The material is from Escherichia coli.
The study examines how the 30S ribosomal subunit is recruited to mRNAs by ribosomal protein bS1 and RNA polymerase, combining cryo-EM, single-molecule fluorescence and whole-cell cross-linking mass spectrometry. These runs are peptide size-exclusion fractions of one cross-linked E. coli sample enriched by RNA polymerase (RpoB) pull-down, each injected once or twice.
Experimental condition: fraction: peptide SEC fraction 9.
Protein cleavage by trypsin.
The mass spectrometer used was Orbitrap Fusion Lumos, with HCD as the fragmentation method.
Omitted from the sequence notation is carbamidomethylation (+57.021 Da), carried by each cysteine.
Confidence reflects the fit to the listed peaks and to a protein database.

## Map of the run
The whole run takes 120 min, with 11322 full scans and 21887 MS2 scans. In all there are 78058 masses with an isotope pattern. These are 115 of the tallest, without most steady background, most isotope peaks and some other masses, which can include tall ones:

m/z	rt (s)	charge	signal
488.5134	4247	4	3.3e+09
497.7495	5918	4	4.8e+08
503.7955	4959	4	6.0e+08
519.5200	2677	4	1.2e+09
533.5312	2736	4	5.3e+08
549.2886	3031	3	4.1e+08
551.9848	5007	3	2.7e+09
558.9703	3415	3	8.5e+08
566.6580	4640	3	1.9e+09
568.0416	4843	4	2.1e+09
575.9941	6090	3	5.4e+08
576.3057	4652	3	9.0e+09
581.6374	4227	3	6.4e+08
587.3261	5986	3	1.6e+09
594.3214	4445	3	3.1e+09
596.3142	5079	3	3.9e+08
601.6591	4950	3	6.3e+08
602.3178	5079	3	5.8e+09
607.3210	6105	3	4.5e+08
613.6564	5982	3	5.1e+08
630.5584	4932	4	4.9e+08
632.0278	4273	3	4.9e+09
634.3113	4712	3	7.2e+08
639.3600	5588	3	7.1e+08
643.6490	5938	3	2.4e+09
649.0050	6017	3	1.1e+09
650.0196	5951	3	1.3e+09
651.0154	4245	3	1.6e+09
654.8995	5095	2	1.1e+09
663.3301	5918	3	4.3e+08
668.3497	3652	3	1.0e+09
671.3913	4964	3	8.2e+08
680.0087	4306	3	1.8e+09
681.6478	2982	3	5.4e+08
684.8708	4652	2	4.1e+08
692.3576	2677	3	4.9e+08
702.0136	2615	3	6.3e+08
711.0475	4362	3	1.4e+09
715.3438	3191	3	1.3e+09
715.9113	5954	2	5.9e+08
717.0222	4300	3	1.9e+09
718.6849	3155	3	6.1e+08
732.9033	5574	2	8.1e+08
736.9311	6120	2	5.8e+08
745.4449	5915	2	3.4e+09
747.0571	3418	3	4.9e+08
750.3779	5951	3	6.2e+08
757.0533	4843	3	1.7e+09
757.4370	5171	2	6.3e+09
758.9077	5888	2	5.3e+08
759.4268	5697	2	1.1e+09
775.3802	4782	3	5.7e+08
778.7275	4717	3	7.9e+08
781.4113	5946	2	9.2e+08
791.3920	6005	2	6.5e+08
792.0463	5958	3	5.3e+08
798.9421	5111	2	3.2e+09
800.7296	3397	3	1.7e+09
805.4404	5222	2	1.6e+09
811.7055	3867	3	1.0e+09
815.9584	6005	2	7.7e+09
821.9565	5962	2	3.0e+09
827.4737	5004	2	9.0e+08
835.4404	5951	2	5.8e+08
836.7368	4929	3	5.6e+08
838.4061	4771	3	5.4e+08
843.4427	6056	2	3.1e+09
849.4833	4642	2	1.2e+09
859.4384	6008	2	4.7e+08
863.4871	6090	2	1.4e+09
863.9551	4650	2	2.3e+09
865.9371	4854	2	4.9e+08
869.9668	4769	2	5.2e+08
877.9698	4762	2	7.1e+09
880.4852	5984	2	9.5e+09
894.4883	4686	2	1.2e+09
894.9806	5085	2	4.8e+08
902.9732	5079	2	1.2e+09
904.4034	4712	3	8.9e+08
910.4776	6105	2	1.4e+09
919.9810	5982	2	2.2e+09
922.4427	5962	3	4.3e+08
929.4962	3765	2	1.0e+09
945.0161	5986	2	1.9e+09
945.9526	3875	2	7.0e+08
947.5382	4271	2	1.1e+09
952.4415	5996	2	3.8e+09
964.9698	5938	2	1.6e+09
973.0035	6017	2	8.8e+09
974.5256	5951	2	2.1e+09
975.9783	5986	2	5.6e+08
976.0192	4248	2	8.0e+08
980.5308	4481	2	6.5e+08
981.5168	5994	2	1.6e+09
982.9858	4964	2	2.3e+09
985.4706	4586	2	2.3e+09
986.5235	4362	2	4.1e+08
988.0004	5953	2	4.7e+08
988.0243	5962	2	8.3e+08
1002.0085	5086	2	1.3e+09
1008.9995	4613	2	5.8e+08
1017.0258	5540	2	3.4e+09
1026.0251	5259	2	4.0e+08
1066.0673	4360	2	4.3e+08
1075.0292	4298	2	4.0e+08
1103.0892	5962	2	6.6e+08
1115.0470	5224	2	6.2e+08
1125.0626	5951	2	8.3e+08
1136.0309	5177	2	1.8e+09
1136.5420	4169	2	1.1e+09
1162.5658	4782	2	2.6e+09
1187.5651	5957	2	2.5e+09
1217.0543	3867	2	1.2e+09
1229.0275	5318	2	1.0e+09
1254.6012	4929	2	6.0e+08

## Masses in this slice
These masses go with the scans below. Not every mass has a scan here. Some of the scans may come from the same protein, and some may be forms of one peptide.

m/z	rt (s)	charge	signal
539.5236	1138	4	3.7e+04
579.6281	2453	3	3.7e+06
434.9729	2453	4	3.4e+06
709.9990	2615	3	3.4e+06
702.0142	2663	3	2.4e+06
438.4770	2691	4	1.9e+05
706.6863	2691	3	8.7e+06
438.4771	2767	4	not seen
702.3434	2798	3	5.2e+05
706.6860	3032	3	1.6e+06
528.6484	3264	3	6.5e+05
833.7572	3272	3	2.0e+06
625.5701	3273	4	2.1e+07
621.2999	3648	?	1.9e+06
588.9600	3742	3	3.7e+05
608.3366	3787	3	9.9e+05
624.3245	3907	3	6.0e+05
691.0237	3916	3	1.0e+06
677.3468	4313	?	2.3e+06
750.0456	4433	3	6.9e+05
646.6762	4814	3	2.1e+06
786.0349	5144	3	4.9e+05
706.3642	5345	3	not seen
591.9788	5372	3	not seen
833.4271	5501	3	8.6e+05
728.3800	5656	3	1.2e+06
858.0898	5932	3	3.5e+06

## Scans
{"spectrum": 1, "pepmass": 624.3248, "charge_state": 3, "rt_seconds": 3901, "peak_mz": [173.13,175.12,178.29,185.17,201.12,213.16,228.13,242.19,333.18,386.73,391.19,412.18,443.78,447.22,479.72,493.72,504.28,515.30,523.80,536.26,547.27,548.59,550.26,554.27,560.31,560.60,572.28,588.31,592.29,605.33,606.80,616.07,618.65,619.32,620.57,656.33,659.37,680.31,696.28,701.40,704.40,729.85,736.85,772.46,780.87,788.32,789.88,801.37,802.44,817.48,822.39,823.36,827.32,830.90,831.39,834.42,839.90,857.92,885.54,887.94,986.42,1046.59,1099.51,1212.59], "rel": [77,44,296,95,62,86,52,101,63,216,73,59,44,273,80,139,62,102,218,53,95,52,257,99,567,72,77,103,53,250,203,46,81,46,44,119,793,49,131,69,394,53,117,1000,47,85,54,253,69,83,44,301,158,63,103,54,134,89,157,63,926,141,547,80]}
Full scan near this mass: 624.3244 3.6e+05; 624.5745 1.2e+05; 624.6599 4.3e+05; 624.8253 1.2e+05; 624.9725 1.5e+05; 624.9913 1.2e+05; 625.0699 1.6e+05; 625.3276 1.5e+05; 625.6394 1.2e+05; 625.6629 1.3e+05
Possible identities: {"TPHVDTGDYIIVLNADK": "99%"}
Source protein: Large ribosomal subunit protein uL13 (rplM, P0AA12)
Annotated peaks:
* 185.17 = IV-CO internal
* 213.16 = IV internal
* 228.13 = LN internal
* 333.18 = y3
* 386.73 = y7^2
* 412.18 = b8^2
* 447.22 = y4
* 493.72 = b9^2
* 550.26 = b5
* 560.31 = y5
* 606.80 = b11^2
* 618.65 = precursor-NH3^3
* 656.33 = b12^2
* 659.37 = y6
* 772.46 = y7
* 823.36 = b8
* 885.54 = y8
* 986.42 = b9
* 1099.51 = b10
* 1212.59 = b11

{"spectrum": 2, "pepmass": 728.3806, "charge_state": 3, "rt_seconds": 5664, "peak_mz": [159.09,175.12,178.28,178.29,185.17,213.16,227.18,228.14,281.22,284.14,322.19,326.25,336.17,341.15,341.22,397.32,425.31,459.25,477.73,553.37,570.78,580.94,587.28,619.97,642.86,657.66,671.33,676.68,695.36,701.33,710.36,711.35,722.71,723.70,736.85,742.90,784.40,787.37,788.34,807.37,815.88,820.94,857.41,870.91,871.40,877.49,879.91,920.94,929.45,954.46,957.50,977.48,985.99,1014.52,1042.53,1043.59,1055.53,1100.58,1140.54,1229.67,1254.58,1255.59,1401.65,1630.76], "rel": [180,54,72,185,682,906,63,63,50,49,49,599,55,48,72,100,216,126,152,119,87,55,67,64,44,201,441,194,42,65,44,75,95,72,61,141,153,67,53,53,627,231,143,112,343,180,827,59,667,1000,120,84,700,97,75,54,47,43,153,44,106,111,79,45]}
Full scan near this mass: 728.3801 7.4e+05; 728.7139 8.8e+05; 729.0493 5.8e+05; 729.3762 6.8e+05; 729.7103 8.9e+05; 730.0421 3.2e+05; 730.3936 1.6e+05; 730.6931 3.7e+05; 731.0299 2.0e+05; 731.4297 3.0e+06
Possible identities: {"VLLVQGTAFNWPWPDHFR": "99%"}
Source protein: Glutamate-pyruvate aminotransferase AlaA (alaA, P0A959)
Annotated peaks:
* 159.09 = imm W
* 175.12 = y1
* 185.17 = a2
* 213.16 = b2
* 227.18 = LL internal
* 228.14 = VQ internal
* 284.14 = WP internal
* 322.19 = y2
* 326.25 = b3
* 336.17 = y5^2
* 341.22 = LVQ internal
* 397.32 = a4
* 425.31 = b4
* 459.25 = y3
* 477.73 = y7^2
* 553.37 = b5
* 570.78 = y8^2
* 619.97 = y15^3
* 657.66 = y16^3
* 671.33 = y5
* 695.36 = y17^3
* 701.33 = y10^2
* 722.71 = precursor-NH3^3
* 736.85 = y11^2
* 787.37 = y12^2
* 807.37 = y13-NH3^2
* 815.88 = y13^2
* 857.41 = y6
* 870.91 = y14-H2O^2
* 871.40 = y14-NH3^2
* 879.91 = y14^2
* 920.94 = y15-NH3^2
* 929.45 = y15^2
* 954.46 = y7
* 977.48 = y16-NH3^2
* 985.99 = y16^2
* 1042.53 = y17^2
* 1043.59 = b10
* 1140.54 = y8
* 1229.67 = b11
* 1254.58 = y9
* 1255.59 = y9 iso1
* 1401.65 = y10
* 1630.76 = y13

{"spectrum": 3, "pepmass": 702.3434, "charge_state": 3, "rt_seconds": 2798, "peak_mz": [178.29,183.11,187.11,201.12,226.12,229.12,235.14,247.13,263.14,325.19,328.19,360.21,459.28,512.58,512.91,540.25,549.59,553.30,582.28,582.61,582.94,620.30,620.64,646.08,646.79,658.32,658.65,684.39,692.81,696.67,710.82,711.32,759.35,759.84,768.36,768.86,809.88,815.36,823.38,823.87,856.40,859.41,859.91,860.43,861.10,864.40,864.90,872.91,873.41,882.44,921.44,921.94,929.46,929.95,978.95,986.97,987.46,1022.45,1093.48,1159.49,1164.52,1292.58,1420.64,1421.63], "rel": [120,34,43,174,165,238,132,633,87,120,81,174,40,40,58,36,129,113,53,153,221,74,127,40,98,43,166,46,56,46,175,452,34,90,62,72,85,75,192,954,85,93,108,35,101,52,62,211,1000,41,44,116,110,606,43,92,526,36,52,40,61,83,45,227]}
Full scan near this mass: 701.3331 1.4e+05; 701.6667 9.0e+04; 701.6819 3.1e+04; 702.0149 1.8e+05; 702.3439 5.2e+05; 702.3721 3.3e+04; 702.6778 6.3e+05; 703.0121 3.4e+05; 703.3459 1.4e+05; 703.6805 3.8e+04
Possible identities: {"VYAGNEHNHAAQQ[+0.9840]PQVLDI": "98%"}
Source protein: Large ribosomal subunit protein uL13 (rplM, P0AA12)
Annotated peaks:
* 226.12 = PQ internal
* 229.12 = y2-H2O
* 235.14 = a2
* 247.13 = y2
* 263.14 = b2
* 325.19 = PQV internal
* 328.19 = VLD internal
* 360.21 = y3
* 459.28 = y4
* 553.30 = PQVLD internal
* 646.79 = b12^2
* 684.39 = y6
* 696.67 = precursor-NH3^3
* 711.32 = b13^2
* 759.84 = b14^2
* 815.36 = b15-NH3^2
* 823.87 = b15^2
* 864.40 = b16-H2O^2
* 864.90 = b16-NH3^2
* 873.41 = b16^2
* 921.94 = y17^2
* 929.95 = b17^2
* 978.95 = b18-NH3^2
* 987.46 = b18^2
* 1022.45 = b9
* 1093.48 = b10
* 1164.52 = b11
* 1292.58 = b12
* 1421.63 = b13

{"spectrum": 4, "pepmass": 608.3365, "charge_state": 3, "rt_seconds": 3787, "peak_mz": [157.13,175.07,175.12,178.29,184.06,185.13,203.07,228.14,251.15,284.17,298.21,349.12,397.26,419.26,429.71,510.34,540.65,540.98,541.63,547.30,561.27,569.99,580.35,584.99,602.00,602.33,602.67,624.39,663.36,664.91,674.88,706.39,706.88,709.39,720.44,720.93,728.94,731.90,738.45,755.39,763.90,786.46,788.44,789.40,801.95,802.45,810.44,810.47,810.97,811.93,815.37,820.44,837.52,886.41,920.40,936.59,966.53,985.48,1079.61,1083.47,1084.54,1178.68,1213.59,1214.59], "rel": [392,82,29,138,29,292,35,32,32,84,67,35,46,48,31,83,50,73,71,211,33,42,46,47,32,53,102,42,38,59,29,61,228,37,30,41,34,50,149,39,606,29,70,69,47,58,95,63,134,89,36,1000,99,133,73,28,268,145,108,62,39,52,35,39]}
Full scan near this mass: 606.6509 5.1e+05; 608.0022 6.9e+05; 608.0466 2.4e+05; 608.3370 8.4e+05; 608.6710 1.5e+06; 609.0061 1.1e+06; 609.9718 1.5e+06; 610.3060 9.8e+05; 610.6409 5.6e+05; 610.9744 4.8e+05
Possible identities: {"DSYQLHAAVVEVIIHK isolated at M+1": "99%"}
Source protein: Iron-sulfur cluster assembly protein SufB (sufB, P77522)
Annotated peaks:
* 175.07 = a2
* 203.07 = b2
* 284.17 = y2
* 397.26 = y3
* 419.26 = y7^2
* 510.34 = y4
* 540.65 = y14^3
* 540.98 = y14^3 iso1
* 602.00 = precursor-H2O^3
* 602.33 = precursor-H2O^3 iso1
* 602.67 = precursor-H2O^3 iso2
* 664.91 = y12^2
* 720.44 = y6-H2O
* 728.94 = y13^2
* 738.45 = y6
* 810.47 = y14^2
* 810.97 = y14^2 iso1
* 815.37 = b7
* 837.52 = y7
* 886.41 = b8
* 936.59 = y8
* 985.48 = b9
* 1084.54 = b10
* 1213.59 = b11
* 1214.59 = b11 iso1

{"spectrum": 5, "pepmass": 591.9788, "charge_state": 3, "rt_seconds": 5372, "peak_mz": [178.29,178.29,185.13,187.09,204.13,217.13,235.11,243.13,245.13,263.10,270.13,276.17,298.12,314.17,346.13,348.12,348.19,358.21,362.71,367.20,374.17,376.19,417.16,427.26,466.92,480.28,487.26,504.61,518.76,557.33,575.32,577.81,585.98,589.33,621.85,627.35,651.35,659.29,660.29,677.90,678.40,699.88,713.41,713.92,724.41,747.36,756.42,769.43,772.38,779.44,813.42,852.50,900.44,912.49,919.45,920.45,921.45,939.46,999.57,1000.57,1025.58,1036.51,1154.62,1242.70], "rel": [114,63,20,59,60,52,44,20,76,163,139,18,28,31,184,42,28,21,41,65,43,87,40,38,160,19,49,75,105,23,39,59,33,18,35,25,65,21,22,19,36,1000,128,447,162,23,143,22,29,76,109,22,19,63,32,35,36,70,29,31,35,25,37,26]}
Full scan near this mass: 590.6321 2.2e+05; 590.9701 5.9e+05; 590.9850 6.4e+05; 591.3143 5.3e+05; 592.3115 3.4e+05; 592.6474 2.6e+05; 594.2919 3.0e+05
Possible identities: {"FDIPFELVSHE[+14.0157]GLTR": "80%", "anything else": "20%"}
Source protein: Formyltetrahydrofolate deformylase (purU, P37051), if the peptide is right
Annotated peaks:
* 235.11 = a2
* 263.10 = b2
* 314.17 = E[+14.0157]GL internal
* 348.19 = a3
* 358.21 = IPF internal
* 374.17 = PFE internal
* 376.19 = b3
* 466.92 = y12^3
* 487.26 = IPFE internal
* 504.61 = y13^3
* 577.81 = y10^2
* 585.98 = precursor-H2O^3
* 589.33 = y5
* 651.35 = y11^2
* 699.88 = y12^2
* 756.42 = y13^2
* 813.42 = y7
* 912.49 = y8
* 1025.58 = y9
* 1154.62 = y10

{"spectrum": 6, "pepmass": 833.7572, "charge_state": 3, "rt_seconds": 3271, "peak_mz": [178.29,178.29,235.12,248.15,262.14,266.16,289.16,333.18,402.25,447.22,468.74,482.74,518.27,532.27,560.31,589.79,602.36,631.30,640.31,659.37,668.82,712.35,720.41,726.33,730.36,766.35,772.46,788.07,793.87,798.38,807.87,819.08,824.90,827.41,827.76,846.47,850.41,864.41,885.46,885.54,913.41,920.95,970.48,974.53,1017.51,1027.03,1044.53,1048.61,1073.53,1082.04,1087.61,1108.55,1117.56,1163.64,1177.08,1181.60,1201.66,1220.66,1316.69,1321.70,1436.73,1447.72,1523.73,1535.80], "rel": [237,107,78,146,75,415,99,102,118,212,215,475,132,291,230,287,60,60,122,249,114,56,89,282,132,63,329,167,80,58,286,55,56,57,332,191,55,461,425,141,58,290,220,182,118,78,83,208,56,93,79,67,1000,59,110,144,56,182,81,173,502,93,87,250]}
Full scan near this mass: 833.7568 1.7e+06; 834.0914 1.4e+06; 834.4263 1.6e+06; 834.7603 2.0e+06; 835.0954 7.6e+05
Relative to scan 1, the neutral mass is about 628.30 Da heavier. Recurring here: that scan's y3, y4, y5, y6, y7 and y8. Moved by the same mass, divided by the ion's charge: scan 1's b8^2 to 726.33 (b13^2 here), b9^2 to 807.87 (b14^2 here), b11^2 to 920.95 (b16^2 here), b12^2 to 970.48 (b17^2 here).
Possible identities: {"HKAEYTPHVDTGDYIIVLNADK": "99%"}
Source protein: Large ribosomal subunit protein uL13 (rplM, P0AA12)
Annotated peaks:
* 235.12 = PH internal
* 248.15 = b2-H2O
* 262.14 = y2
* 266.16 = b2
* 333.18 = y3
* 447.22 = y4
* 482.74 = b8^2
* 532.27 = b9^2
* 560.31 = y5
* 589.79 = b10^2
* 631.30 = b11-H2O^2
* 640.31 = b11^2
* 659.37 = y6
* 668.82 = b12^2
* 712.35 = b6-H2O
* 726.33 = b13^2
* 730.36 = b6
* 772.46 = y7
* 788.07 = y21^3
* 807.87 = b14^2
* 827.41 = b7
* 827.76 = precursor-H2O^3
* 864.41 = b15^2
* 885.46 = y16^2
* 885.54 = y8
* 920.95 = b16^2
* 970.48 = b17^2
* 1017.51 = y18^2
* 1027.03 = b18^2
* 1048.61 = y9
* 1073.53 = y19-NH3^2
* 1082.04 = y19^2
* 1108.55 = y20-H2O^2
* 1117.56 = y20^2
* 1163.64 = y10
* 1177.08 = b21^2
* 1181.60 = y21^2
* 1220.66 = y11
* 1321.70 = y12
* 1436.73 = y13
* 1535.80 = y14

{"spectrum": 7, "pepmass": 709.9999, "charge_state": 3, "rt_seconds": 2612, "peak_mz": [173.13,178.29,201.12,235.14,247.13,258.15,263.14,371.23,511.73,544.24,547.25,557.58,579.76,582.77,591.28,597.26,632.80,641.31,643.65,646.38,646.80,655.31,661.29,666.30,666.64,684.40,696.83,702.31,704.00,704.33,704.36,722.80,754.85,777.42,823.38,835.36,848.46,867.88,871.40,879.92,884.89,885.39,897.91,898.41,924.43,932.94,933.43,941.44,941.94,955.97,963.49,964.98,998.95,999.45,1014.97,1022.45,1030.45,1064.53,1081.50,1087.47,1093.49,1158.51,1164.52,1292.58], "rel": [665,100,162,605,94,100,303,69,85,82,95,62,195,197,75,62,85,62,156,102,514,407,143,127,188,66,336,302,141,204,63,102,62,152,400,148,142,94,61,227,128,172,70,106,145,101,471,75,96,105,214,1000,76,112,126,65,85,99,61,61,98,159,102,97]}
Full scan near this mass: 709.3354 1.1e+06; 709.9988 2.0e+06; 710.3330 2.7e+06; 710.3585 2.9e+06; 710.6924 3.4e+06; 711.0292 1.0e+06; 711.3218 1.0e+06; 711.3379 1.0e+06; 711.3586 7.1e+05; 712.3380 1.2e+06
Possible identities: no reliable match

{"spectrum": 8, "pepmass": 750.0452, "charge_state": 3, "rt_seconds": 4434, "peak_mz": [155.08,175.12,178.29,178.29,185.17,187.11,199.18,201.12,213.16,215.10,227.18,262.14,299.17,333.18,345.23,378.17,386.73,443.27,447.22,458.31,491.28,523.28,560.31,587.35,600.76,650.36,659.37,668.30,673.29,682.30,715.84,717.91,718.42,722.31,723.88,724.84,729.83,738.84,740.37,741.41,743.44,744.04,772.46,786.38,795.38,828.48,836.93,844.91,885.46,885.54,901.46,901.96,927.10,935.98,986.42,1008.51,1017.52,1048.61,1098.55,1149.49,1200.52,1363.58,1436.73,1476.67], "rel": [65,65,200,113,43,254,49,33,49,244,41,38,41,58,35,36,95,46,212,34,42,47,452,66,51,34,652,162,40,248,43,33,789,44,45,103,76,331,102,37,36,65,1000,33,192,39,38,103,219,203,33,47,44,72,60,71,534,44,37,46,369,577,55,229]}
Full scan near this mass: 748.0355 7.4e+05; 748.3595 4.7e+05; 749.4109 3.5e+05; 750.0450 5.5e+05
Compared with scan 6, the neutral mass is about 251.14 Da lighter. Recurring here: that scan's y5, y6, y7, y8, y9, y13, y16^2 and y18^2. Shifted by that mass, divided by the ion's charge: that scan's b13^2 to 600.76 (b11^2 here), b14^2 to 682.30 (b12^2 here), b15^2 to 738.84 (b13^2 here), b16^2 to 795.38 (b14^2 here), b17^2 to 844.91 (b15^2 here).
Possible identities: {"AE[+14.0157]YTPHVDTGDYIIVLNADK": "90%"}
Source protein: Large ribosomal subunit protein uL13 (rplM, P0AA12)
Annotated peaks:
* 185.17 = IV-CO internal
* 187.11 = a2
* 199.18 = II-CO internal
* 213.16 = IV internal
* 215.10 = b2
* 227.18 = II internal
* 262.14 = y2
* 299.17 = LNA internal
* 333.18 = y3
* 378.17 = b3
* 386.73 = y7^2
* 443.27 = y8^2
* 447.22 = y4
* 560.31 = y5
* 600.76 = b11^2
* 659.37 = y6
* 673.29 = b12-H2O^2
* 682.30 = b12^2
* 729.83 = b13-H2O^2
* 738.84 = b13^2
* 744.04 = precursor-H2O^3
* 772.46 = y7
* 786.38 = b14-H2O^2
* 795.38 = b14^2
* 836.93 = y15^2
* 844.91 = b15^2
* 885.46 = y16^2
* 885.54 = y8
* 901.46 = b16^2
* 901.96 = b16^2 iso1
* 935.98 = y17^2
* 1008.51 = y18-H2O^2
* 1017.52 = y18^2
* 1048.61 = y9
* 1200.52 = b11
* 1363.58 = b12
* 1436.73 = y13
* 1476.67 = b13

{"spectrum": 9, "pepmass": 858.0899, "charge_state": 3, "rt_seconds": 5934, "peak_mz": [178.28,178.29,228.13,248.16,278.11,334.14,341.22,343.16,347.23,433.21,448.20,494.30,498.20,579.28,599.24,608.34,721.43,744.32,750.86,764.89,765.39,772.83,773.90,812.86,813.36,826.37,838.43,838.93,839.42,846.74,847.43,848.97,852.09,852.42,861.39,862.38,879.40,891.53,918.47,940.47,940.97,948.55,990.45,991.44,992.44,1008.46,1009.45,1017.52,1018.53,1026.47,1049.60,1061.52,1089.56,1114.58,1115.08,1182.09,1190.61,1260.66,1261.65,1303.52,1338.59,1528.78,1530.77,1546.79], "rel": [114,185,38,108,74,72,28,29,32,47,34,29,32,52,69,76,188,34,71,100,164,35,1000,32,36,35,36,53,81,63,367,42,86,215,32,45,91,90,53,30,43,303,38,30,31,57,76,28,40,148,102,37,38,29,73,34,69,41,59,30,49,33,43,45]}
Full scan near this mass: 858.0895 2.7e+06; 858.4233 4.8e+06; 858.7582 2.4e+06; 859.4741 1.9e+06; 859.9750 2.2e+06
Possible identities: {"YSTVQNWFPGDNNTGGILNFVTK": "99%"}
Source protein: Iron-sulfur cluster assembly protein SufB (sufB, P77522)
Annotated peaks:
* 228.13 = VQ internal
* 248.16 = y2
* 334.14 = b3-H2O
* 341.22 = ILN internal
* 347.23 = y3
* 433.21 = b4-H2O
* 448.20 = NWF internal
* 494.30 = y4
* 498.20 = PGDNN internal
* 579.28 = b5
* 599.24 = PGDNNT internal
* 608.34 = y5
* 721.43 = y6
* 764.89 = y15-H2O^2
* 765.39 = y15-NH3^2
* 773.90 = y15^2
* 838.43 = y16-H2O^2
* 838.93 = y16-H2O^2 iso1
* 839.42 = y16-H2O^2 iso2
* 847.43 = y16^2
* 852.09 = precursor-H2O^3
* 852.42 = precursor-NH3^3
* 861.39 = b7-H2O
* 862.38 = b7-NH3
* 879.40 = b7
* 891.53 = y8
* 940.47 = y17^2
* 940.97 = y17^2 iso1
* 948.55 = y9
* 1008.46 = b8-H2O
* 1009.45 = b8-NH3
* 1026.47 = b8
* 1049.60 = y10
* 1061.52 = y19^2
* 1260.66 = y12-NH3
* 1261.65 = y12-NH3 iso1
* 1528.78 = y15-H2O
* 1546.79 = y15

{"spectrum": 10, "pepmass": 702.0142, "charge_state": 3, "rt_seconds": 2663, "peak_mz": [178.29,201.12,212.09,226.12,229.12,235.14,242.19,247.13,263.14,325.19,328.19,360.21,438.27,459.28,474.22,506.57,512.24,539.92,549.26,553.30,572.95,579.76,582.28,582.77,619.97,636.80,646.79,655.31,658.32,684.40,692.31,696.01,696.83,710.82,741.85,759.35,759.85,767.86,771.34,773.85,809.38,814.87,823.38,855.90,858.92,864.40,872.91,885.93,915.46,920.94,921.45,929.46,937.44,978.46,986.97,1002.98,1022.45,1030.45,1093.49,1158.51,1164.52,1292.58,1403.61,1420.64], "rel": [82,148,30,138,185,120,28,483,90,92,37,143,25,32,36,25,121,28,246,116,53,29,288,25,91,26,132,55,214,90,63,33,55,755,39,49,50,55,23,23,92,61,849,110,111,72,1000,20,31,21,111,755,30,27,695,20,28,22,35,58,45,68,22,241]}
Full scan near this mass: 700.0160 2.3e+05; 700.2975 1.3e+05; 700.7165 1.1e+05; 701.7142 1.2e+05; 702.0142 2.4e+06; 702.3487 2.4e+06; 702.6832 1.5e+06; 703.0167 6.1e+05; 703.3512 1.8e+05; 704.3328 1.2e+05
Relative to scan 3, this peptide measures about 0.99 Da lighter. Recurring here: scan 3's b10, b11, b12, b12^2, y2, y3, y4 and y6. Moved by the same mass, divided by the ion's charge: that scan's b13 to 1420.64, b13^2 to 710.82, b14^2 to 759.35, b15^2 to 823.38, b16^2 to 872.91.
Possible identities: {"VYAGNEHNHAAQQPQVLDI": "99%"}
Source protein: Large ribosomal subunit protein uL13 (rplM, P0AA12)
Annotated peaks:
* 226.12 = QP internal
* 229.12 = y2-H2O
* 235.14 = a2
* 247.13 = y2
* 263.14 = b2
* 325.19 = PQV internal
* 328.19 = VLD internal
* 360.21 = y3
* 438.27 = PQVL internal
* 459.28 = y4
* 553.30 = PQVLD internal
* 582.77 = b11^2
* 646.79 = b12^2
* 684.40 = y6
* 696.01 = precursor-H2O^3
* 710.82 = b13^2
* 759.35 = b14^2
* 759.85 = b14^2 iso1
* 771.34 = b7
* 814.87 = b15-NH3^2
* 823.38 = b15^2
* 864.40 = b16-NH3^2
* 872.91 = b16^2
* 885.93 = y16^2
* 920.94 = b17-NH3^2
* 921.45 = y17^2
* 929.46 = b17^2
* 978.46 = b18-NH3^2
* 986.97 = b18^2
* 1002.98 = y18^2
* 1022.45 = b9
* 1093.49 = b10
* 1164.52 = b11
* 1292.58 = b12
* 1403.61 = b13-NH3
* 1420.64 = b13

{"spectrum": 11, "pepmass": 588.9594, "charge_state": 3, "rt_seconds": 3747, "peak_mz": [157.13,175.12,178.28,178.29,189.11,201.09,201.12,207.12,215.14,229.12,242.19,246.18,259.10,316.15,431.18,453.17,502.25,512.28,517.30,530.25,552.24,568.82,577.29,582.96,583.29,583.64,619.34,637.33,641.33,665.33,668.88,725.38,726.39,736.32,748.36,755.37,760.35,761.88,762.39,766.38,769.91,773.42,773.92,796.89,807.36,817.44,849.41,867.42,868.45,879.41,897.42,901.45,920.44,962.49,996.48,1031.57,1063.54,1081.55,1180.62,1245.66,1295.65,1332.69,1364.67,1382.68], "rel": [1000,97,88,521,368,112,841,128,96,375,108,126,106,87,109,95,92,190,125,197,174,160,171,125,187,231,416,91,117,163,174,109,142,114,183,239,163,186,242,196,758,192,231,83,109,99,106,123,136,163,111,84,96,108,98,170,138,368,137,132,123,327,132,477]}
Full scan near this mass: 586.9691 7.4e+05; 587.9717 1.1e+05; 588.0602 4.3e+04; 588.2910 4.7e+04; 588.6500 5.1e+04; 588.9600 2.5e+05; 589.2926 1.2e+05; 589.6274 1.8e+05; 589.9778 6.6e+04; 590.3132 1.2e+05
Possible identities: {"S[+27.9949]AEHVLTMLNEHEVK": "45%", "[+27.9949]-SAEHVLTMLNEHEVK": "30%", "anything else": "25%"}
Source protein: Glutamine synthetase (glnA, P0A9C7), if the peptide is right
Annotated peaks for the first candidate:
* 246.18 = y2
* 453.17 = b4
* 552.24 = b5
* 582.96 = precursor-H2O^3
* 583.29 = precursor-NH3^3
* 637.33 = a6
* 641.33 = y5
* 665.33 = b6
* 725.38 = y12^2
* 748.36 = b7-H2O
* 755.37 = y6
* 760.35 = b13^2
* 766.38 = b7
* 868.45 = y7
* 879.41 = b8-H2O
* 897.42 = b8

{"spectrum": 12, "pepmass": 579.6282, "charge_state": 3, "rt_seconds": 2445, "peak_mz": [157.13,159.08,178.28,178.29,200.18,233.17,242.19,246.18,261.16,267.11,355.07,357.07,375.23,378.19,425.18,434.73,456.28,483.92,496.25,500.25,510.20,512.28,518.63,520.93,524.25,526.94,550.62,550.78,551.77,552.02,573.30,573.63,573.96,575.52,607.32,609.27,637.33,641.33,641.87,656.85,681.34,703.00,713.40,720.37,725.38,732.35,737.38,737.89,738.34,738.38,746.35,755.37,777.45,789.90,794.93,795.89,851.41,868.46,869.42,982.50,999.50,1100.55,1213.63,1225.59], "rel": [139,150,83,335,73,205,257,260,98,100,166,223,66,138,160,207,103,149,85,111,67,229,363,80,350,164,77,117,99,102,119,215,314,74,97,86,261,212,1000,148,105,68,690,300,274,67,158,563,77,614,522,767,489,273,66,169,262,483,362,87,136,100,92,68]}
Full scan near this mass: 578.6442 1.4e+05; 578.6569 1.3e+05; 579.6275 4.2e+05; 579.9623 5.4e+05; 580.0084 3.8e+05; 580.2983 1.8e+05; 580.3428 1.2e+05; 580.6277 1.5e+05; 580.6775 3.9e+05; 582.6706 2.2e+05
Possible identities: {"SAEHVLTMLNEHEVK": "99%"}
Source protein: Glutamine synthetase (glnA, P0A9C7)
Annotated peaks:
* 159.08 = b2
* 246.18 = y2
* 267.11 = EH internal
* 375.23 = y3
* 378.19 = y6^2
* 425.18 = b4
* 434.73 = y7^2
* 483.92 = y12^3
* 496.25 = a5
* 500.25 = y8^2
* 510.20 = NEHE internal
* 512.28 = y4
* 524.25 = b5
* 526.94 = y13^3
* 550.62 = y14^3
* 550.78 = y9^2
* 573.63 = precursor-H2O^3
* 573.96 = precursor-NH3^3
* 607.32 = y10^2
* 637.33 = b6
* 641.33 = y5
* 656.85 = y11^2
* 720.37 = b7-H2O
* 725.38 = y12^2
* 738.34 = y6-NH3
* 738.38 = b7
* 746.35 = b13^2
* 755.37 = y6
* 789.90 = y13^2
* 795.89 = b14^2
* 851.41 = b8-H2O
* 868.46 = y7
* 869.42 = b8
* 982.50 = b9
* 999.50 = y8
* 1100.55 = y9
* 1213.63 = y10
* 1225.59 = b11

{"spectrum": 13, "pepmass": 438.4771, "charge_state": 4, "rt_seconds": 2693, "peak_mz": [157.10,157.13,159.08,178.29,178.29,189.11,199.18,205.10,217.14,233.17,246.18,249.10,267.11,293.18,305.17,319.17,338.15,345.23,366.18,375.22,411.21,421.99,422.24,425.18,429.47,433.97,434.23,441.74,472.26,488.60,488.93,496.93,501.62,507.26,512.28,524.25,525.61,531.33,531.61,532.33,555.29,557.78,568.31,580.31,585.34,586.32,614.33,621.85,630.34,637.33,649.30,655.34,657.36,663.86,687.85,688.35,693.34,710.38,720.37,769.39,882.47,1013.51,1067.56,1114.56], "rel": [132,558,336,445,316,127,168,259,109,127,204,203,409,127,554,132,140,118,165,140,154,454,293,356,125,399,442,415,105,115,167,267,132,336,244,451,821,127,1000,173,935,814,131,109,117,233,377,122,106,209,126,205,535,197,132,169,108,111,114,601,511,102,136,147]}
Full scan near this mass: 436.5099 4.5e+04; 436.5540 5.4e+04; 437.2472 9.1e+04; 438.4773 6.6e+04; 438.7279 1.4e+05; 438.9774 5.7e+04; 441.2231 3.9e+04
Compared with scan 12, the neutral mass is about 14.02 Da heavier. Shared peaks include that scan's b2, b4, b5, b6, y2, y3 and y4. Shifted by that mass, divided by the ion's charge: that scan's y5 to 655.34, y6 to 769.39, y7 to 882.47, y7^2 to 441.74, y8 to 1013.51.
Possible identities: {"SAEHVLTMLNE[+14.0157]HEVK": "90%"}
Source protein: Glutamine synthetase (glnA, P0A9C7)
Annotated peaks:
* 159.08 = b2
* 246.18 = y2
* 249.10 = EH-H2O internal
* 267.11 = EH internal
* 319.17 = b6^2
* 338.15 = AEH internal
* 366.18 = EHV internal
* 375.22 = y3
* 425.18 = b4
* 433.97 = precursor-H2O^4
* 434.23 = precursor-H2O^4 iso1
* 441.74 = y7^2
* 488.60 = y12^3
* 488.93 = y12^3 iso1
* 507.26 = y8^2
* 512.28 = y4
* 524.25 = b5
* 531.61 = y13^3
* 555.29 = y14^3
* 557.78 = y9^2
* 614.33 = y10^2
* 637.33 = b6
* 655.34 = y5
* 663.86 = y11^2
* 720.37 = b7-H2O
* 769.39 = y6
* 882.47 = y7
* 1013.51 = y8
* 1114.56 = y9

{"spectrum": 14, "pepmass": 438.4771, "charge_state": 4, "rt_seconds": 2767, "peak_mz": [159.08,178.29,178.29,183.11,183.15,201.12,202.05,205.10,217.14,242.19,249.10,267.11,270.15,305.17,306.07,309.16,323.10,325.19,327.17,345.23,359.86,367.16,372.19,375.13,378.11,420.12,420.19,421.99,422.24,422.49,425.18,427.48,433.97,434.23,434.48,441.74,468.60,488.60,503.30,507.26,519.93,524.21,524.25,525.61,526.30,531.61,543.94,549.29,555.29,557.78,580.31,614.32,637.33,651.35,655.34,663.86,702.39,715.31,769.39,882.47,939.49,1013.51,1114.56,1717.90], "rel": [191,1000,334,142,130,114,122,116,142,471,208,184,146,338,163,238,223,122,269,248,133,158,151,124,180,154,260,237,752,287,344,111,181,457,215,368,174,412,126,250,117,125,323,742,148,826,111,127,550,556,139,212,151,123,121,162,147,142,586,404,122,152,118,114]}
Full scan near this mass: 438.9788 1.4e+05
Same precursor as scan 13. A modification may sit on another residue here, which would move the fragments between the two sites. Shared peaks include scan 13's y8^2, y9, y9^2, y10^2, y11^2, y12^3, y13^3 and y14^3.
Possible identities: {"SAEHVLTMLNEHE[+14.0157]VK": "80%", "anything else": "20%"}
Source protein: Glutamine synthetase (glnA, P0A9C7), if the peptide is right
Annotated peaks:
* 159.08 = b2
* 249.10 = EH-H2O internal
* 267.11 = EH internal
* 372.19 = y9^3
* 425.18 = b4
* 433.97 = precursor-H2O^4
* 441.74 = y7^2
* 488.60 = y12^3
* 507.26 = y8^2
* 524.21 = NEHE[+14.0157] internal
* 524.25 = b5
* 526.30 = y4
* 531.61 = y13^3
* 555.29 = y14^3
* 557.78 = y9^2
* 614.32 = y10^2
* 637.33 = b6
* 655.34 = y5
* 663.86 = y11^2
* 769.39 = y6
* 882.47 = y7
* 1013.51 = y8
* 1114.56 = y9

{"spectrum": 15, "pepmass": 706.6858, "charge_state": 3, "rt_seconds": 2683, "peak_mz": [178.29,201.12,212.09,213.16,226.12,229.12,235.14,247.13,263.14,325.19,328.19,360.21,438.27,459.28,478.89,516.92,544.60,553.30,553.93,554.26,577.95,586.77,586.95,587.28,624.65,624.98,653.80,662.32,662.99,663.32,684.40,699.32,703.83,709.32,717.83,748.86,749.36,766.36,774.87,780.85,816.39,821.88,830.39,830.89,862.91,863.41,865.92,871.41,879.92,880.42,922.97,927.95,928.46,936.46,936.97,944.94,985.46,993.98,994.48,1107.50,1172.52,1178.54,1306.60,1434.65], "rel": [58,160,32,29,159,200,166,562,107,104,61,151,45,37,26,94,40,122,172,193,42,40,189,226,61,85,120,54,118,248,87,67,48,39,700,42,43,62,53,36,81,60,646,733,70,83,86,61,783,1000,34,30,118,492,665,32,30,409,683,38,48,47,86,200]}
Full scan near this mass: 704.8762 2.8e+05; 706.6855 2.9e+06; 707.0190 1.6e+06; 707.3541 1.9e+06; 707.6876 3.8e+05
Relative to scan 10, the neutral mass is about 14.01 Da heavier. Shared peaks include scan 10's b2, y2, y3, y4 and y6. Shifted by that mass, divided by the ion's charge: scan 10's b10 to 1107.50, b11 to 1178.54, b12 to 1306.60, b12^2 to 653.80, b13 to 1434.65.
Possible identities: {"VYAGNE[+14.0157]HNHAAQQPQVLDI": "80%", "anything else": "20%"}
Source protein: Large ribosomal subunit protein uL13 (rplM, P0AA12), if the peptide is right
Annotated peaks:
* 213.16 = VL internal
* 226.12 = QP internal
* 229.12 = y2-H2O
* 235.14 = a2
* 247.13 = y2
* 263.14 = b2
* 325.19 = PQV internal
* 328.19 = VLD internal
* 360.21 = y3
* 438.27 = PQVL internal
* 459.28 = y4
* 553.30 = PQVLD internal
* 653.80 = b12^2
* 684.40 = y6
* 709.32 = b13-NH3^2
* 717.83 = b13^2
* 766.36 = b14^2
* 821.88 = b15-NH3^2
* 830.39 = b15^2
* 830.89 = b15^2 iso1
* 871.41 = b16-NH3^2
* 879.92 = b16^2
* 880.42 = b16^2 iso1
* 927.95 = b17-NH3^2
* 928.46 = y17^2
* 936.46 = b17^2
* 936.97 = b17^2 iso1
* 985.46 = b18-NH3^2
* 993.98 = b18^2
* 994.48 = b18^2 iso1
* 1107.50 = b10
* 1178.54 = b11
* 1306.60 = b12
* 1434.65 = b13

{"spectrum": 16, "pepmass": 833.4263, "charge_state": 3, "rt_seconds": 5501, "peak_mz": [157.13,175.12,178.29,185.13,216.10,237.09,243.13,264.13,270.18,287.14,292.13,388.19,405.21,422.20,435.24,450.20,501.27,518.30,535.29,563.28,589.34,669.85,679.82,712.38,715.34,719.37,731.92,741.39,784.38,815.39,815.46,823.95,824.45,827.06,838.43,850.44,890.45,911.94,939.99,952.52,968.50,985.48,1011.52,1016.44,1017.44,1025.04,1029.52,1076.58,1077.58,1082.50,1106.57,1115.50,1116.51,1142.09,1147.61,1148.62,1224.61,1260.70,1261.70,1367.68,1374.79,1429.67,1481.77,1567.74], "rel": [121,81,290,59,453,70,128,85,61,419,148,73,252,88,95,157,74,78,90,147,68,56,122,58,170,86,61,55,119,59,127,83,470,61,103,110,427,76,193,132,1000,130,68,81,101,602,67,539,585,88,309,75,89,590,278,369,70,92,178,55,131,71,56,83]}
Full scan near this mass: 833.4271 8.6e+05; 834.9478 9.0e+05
Possible identities: {"SQAYLGVLVDDLCTLGTKEPYR": "99%"}
Source protein: tRNA uridine 5-carboxymethylaminomethyl modification enzyme MnmG (mnmG, Q8XAY0)
Annotated peaks:
* 175.12 = y1
* 216.10 = b2
* 270.18 = LGV internal
* 287.14 = b3
* 405.21 = AYLG internal
* 422.20 = a4
* 435.24 = y3
* 450.20 = b4
* 535.29 = a5
* 563.28 = b5
* 719.37 = b7
* 784.38 = y13^2
* 850.44 = y7
* 890.45 = y15^2
* 939.99 = y16^2
* 968.50 = y17^2
* 1025.04 = y18^2
* 1029.52 = b10-NH3
* 1106.57 = y19^2
* 1142.09 = y20^2
* 1224.61 = y10
* 1567.74 = y13

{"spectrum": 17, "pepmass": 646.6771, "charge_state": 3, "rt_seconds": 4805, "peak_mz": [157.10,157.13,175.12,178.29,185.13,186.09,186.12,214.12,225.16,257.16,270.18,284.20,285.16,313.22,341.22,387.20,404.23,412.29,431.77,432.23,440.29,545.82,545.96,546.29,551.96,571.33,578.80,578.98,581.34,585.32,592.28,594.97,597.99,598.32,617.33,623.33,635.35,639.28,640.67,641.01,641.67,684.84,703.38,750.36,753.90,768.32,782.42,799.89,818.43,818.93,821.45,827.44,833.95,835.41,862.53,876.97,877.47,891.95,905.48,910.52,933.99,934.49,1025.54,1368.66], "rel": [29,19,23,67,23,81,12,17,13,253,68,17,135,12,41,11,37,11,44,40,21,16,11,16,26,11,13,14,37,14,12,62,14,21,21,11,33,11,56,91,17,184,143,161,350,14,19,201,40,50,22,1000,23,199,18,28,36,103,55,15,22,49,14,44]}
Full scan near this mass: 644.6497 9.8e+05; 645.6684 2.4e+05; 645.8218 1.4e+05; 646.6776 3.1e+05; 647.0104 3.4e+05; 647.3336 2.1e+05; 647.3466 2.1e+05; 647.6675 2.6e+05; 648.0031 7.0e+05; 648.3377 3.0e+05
Possible identities: {"AGGVFTDEAIDAYIALRR": "99%"}
Source protein: Glutamine synthetase (glnA, P0A9C7)
Annotated peaks:
* 157.13 = AI-CO internal
* 175.12 = y1
* 185.13 = AI internal
* 186.09 = b3
* 214.12 = GGV internal
* 257.16 = a4
* 285.16 = b4
* 404.23 = a5
* 431.77 = y7^2
* 432.23 = b5
* 545.82 = y9^2
* 581.34 = y10^2
* 640.67 = precursor-H2O^3
* 641.01 = precursor-NH3^3
* 703.38 = y12^2
* 753.90 = y13^2
* 818.43 = y14-H2O^2
* 818.93 = y14-H2O^2 iso1
* 827.44 = y14^2
* 862.53 = y7
* 876.97 = y15^2
* 877.47 = y15^2 iso1
* 905.48 = y16^2
* 933.99 = y17^2
Probably mixed in: GVLAVMPDMDKFPYTVR, 3+, precursor 647.00. Ions: b2 157.10, b3 270.18, b4 341.22, b5 440.29, b6 571.33, y5 635.35, y6 782.42, y7 910.52, y8 1025.54, y11 1368.66

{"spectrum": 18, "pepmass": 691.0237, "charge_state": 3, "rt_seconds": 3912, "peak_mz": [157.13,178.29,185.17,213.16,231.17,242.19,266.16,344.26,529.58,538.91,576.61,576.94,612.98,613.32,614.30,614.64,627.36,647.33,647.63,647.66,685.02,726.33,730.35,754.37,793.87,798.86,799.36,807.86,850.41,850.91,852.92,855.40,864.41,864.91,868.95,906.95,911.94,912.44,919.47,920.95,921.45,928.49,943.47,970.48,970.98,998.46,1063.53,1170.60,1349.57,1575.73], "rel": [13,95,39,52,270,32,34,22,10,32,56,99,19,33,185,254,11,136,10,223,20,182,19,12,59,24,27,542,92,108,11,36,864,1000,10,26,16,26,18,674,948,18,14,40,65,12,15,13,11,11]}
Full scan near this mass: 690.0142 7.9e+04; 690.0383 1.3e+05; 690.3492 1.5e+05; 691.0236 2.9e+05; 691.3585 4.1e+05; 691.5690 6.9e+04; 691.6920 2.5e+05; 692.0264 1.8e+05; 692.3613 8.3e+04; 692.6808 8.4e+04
Relative to scan 6, this peptide measures about 428.20 Da lighter. Shared peaks include scan 6's b2, b6, b13^2, b14^2, b15^2, b16^2 and b17^2. Moved by the same mass: scan 6's y6 to 231.17 (y2 here), y7 to 344.26 (y3 here).
Possible identities: {"HKAEYTPHVDTGDYIIVL": "90%"}
Source protein: Large ribosomal subunit protein uL13 (rplM, P0AA12)
Annotated peaks:
* 213.16 = y2-H2O
* 231.17 = y2
* 266.16 = b2
* 344.26 = y3
* 685.02 = precursor-H2O^3
* 726.33 = b13^2
* 730.35 = b6
* 798.86 = b14-H2O^2
* 799.36 = b14-H2O^2 iso1
* 807.86 = b14^2
* 855.40 = b15-H2O^2
* 864.41 = b15^2
* 864.91 = b15^2 iso1
* 911.94 = b16-H2O^2
* 912.44 = b16-NH3^2
* 920.95 = b16^2
* 921.45 = b16^2 iso1
* 970.48 = b17^2
* 970.98 = b17^2 iso1
* 1063.53 = b9

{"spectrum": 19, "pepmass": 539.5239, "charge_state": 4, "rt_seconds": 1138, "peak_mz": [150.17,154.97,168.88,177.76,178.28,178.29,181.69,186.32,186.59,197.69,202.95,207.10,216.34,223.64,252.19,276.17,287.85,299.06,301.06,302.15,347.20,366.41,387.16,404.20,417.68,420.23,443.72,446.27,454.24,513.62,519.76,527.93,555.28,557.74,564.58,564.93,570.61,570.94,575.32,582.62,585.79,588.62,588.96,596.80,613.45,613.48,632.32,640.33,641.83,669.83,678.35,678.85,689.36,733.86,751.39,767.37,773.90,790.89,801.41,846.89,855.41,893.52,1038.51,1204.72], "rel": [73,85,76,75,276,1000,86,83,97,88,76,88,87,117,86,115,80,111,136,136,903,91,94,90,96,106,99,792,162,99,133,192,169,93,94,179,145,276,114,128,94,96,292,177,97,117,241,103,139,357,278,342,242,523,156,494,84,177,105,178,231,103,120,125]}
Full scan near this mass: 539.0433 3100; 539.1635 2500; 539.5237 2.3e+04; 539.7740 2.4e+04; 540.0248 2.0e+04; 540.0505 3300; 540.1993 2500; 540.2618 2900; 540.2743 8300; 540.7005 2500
Possible identities: {"VVEAHHHEVATAGQNEVATR": "90%"}
Source protein: Glutamine synthetase (glnA, P0A9C7)
Annotated peaks:
* 223.64 = y4^2
* 276.17 = y2
* 347.20 = y3
* 404.20 = b11^3
* 446.27 = y4
* 519.76 = b9^2
* 555.28 = b10^2
* 570.61 = b16^3
* 570.94 = b16^3 iso1
* 575.32 = y5
* 596.80 = b11-H2O^2
* 632.32 = b12-H2O^2
* 669.83 = b13^2
* 689.36 = y6
* 733.86 = b14^2
* 790.89 = b15^2
* 846.89 = b16-NH3^2
* 855.41 = b16^2
* 1038.51 = b9

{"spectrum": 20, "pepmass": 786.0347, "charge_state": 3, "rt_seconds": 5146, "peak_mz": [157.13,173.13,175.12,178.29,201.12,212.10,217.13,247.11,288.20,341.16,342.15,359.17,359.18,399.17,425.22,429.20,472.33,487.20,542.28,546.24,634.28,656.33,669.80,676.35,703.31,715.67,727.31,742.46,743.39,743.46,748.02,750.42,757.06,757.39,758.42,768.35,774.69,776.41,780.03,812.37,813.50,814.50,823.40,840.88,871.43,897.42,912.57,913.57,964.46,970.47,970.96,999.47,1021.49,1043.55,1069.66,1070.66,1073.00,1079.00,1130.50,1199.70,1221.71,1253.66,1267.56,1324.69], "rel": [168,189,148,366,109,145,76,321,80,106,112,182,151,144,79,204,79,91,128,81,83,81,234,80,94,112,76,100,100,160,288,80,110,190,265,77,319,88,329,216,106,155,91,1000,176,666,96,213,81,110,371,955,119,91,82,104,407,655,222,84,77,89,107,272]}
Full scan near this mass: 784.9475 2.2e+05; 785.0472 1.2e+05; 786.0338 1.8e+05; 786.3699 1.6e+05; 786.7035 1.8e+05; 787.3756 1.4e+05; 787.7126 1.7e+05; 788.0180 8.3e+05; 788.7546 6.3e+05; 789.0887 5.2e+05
Possible identities: {"NPFGFIGGIDAHCFNEEYLR": "99%"}
Source protein: Constitutive ornithine decarboxylase (speC, P21169)
Annotated peaks:
* 175.12 = y1
* 212.10 = b2
* 288.20 = y2
* 341.16 = b3-H2O
* 342.15 = b3-NH3
* 359.17 = b3
* 399.17 = b4-NH3
* 546.24 = b5-NH3
* 634.28 = y9^2
* 669.80 = y10^2
* 676.35 = b6
* 715.67 = y18^3
* 727.31 = y11^2
* 748.02 = y19^3
* 780.03 = precursor-H2O^3
* 812.37 = y13^2
* 823.40 = y6
* 840.88 = y14^2
* 897.42 = y15^2
* 970.47 = y7
* 970.96 = y16^2
* 999.47 = y17^2
* 1073.00 = y18^2
* 1130.50 = y8
* 1267.56 = y9

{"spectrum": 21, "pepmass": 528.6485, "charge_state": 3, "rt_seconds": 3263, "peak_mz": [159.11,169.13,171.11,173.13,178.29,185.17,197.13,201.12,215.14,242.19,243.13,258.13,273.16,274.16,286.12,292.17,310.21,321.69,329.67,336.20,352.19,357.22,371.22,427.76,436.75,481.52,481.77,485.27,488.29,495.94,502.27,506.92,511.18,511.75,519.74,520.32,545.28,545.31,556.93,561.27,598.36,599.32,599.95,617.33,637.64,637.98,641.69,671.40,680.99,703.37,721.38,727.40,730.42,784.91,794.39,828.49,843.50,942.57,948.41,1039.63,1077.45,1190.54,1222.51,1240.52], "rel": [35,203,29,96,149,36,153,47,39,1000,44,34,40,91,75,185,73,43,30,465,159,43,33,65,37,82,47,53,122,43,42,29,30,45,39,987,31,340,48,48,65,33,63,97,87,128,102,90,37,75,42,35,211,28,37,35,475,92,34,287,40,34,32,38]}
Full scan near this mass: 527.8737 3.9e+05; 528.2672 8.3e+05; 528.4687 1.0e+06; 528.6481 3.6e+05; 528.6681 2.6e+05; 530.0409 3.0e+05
Possible identities: {"AVVVLCVLIVQSQR": "90%"}
Source protein: Galactofuranose transporter permease protein YtfT (ytfT, P39328)
Annotated peaks:
* 171.11 = b2
* 242.19 = a3
* 599.32 = y5-H2O
* 617.33 = y5
* 730.42 = y6
* 843.50 = y7
* 942.57 = y8

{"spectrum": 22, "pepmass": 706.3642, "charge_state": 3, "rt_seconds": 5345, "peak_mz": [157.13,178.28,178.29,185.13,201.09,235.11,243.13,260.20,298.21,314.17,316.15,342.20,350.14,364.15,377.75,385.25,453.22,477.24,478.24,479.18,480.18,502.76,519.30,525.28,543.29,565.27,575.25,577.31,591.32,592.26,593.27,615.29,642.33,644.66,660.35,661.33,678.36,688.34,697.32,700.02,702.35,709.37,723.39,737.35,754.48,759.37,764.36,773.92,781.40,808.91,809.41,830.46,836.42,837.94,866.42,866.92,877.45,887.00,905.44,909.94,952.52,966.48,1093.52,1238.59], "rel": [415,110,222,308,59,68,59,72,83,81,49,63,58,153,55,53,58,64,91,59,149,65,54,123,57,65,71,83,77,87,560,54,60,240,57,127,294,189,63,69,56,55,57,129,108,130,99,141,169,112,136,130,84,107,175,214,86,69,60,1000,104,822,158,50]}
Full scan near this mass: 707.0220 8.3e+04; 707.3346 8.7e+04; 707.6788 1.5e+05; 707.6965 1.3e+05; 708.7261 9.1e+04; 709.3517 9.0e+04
Possible identities: unassigned

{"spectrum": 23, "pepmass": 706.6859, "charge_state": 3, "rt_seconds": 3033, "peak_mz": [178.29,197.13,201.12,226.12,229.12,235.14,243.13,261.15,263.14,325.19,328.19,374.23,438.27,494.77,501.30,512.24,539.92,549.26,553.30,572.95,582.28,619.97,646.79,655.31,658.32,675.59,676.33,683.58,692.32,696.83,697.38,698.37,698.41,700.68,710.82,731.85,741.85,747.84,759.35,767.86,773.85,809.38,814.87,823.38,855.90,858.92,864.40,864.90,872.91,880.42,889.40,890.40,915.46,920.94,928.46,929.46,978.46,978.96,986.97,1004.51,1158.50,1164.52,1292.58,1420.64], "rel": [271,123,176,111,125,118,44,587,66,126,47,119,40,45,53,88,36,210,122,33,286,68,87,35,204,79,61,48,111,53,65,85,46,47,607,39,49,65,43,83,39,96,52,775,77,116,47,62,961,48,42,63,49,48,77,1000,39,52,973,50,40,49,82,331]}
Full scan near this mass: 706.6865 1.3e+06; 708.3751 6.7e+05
Possible identities: unknown

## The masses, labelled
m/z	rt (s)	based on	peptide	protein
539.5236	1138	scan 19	VVEAHHHEVATAGQNEVATR	glnA
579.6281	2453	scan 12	SAEHVLTMLNEHEVK	glnA
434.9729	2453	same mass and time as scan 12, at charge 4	SAEHVLTMLNEHEVK	glnA
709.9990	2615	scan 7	unlabelled	-
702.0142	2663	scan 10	VYAGNEHNHAAQQPQVLDI	rplM
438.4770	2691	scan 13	SAEHVLTMLNE[+14.0157]HEVK	glnA
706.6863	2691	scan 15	VYAGNE[+14.0157]HNHAAQQPQVLDI (uncertain)	rplM, if the peptide is right
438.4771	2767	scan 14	SAEHVLTMLNEHE[+14.0157]VK (uncertain)	glnA, if the peptide is right
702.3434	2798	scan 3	VYAGNEHNHAAQQ[+0.9840]PQVLDI	rplM
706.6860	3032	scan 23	unlabelled	-
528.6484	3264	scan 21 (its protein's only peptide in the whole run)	AVVVLCVLIVQSQR	ytfT (rests on one peptide)
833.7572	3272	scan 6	HKAEYTPHVDTGDYIIVLNADK	rplM
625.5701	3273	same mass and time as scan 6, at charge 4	HKAEYTPHVDTGDYIIVLNADK	rplM
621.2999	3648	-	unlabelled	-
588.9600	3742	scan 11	S[+27.9949]AEHVLTMLNEHEVK (only a guess)	glnA, if the peptide is right
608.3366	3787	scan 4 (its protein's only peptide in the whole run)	DSYQLHAAVVEVIIHK isolated at M+1	sufB (rests on one peptide)
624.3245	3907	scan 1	TPHVDTGDYIIVLNADK	rplM
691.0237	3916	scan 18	HKAEYTPHVDTGDYIIVL	rplM
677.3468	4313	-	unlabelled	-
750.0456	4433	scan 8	AE[+14.0157]YTPHVDTGDYIIVLNADK	rplM
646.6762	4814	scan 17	AGGVFTDEAIDAYIALRR	glnA
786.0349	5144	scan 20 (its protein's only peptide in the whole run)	NPFGFIGGIDAHCFNEEYLR	speC (rests on one peptide)
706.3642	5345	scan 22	unlabelled	-
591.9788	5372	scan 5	FDIPFELVSHE[+14.0157]GLTR (uncertain)	purU, if the peptide is right
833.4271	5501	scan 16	SQAYLGVLVDDLCTLGTKEPYR	mnmG
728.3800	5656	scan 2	VLLVQGTAFNWPWPDHFR	alaA
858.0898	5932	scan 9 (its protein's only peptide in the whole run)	YSTVQNWFPGDNNTGGILNFVTK	sufB (rests on one peptide)

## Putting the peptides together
- Scans 1, 3, 6, 8, 10 and 18: 5 peptides of Large ribosomal subunit protein uL13 (rplM, P0AA12). These scans cover residues 40-61 and 124-142 of its 142 residues. Scan 15 may belong here too.
- Scans 4 and 9: 2 peptides of Iron-sulfur cluster assembly protein SufB (sufB, P77522). These scans cover residues 260-275 and 281-303 of its 495 residues.
- Scans 12, 13, 17 and 19: 3 peptides of Glutamine synthetase (glnA, P0A9C7). These scans cover residues 2-16, 206-225 and 431-448 of its 469 residues. Scans 11 and 14 may belong here too.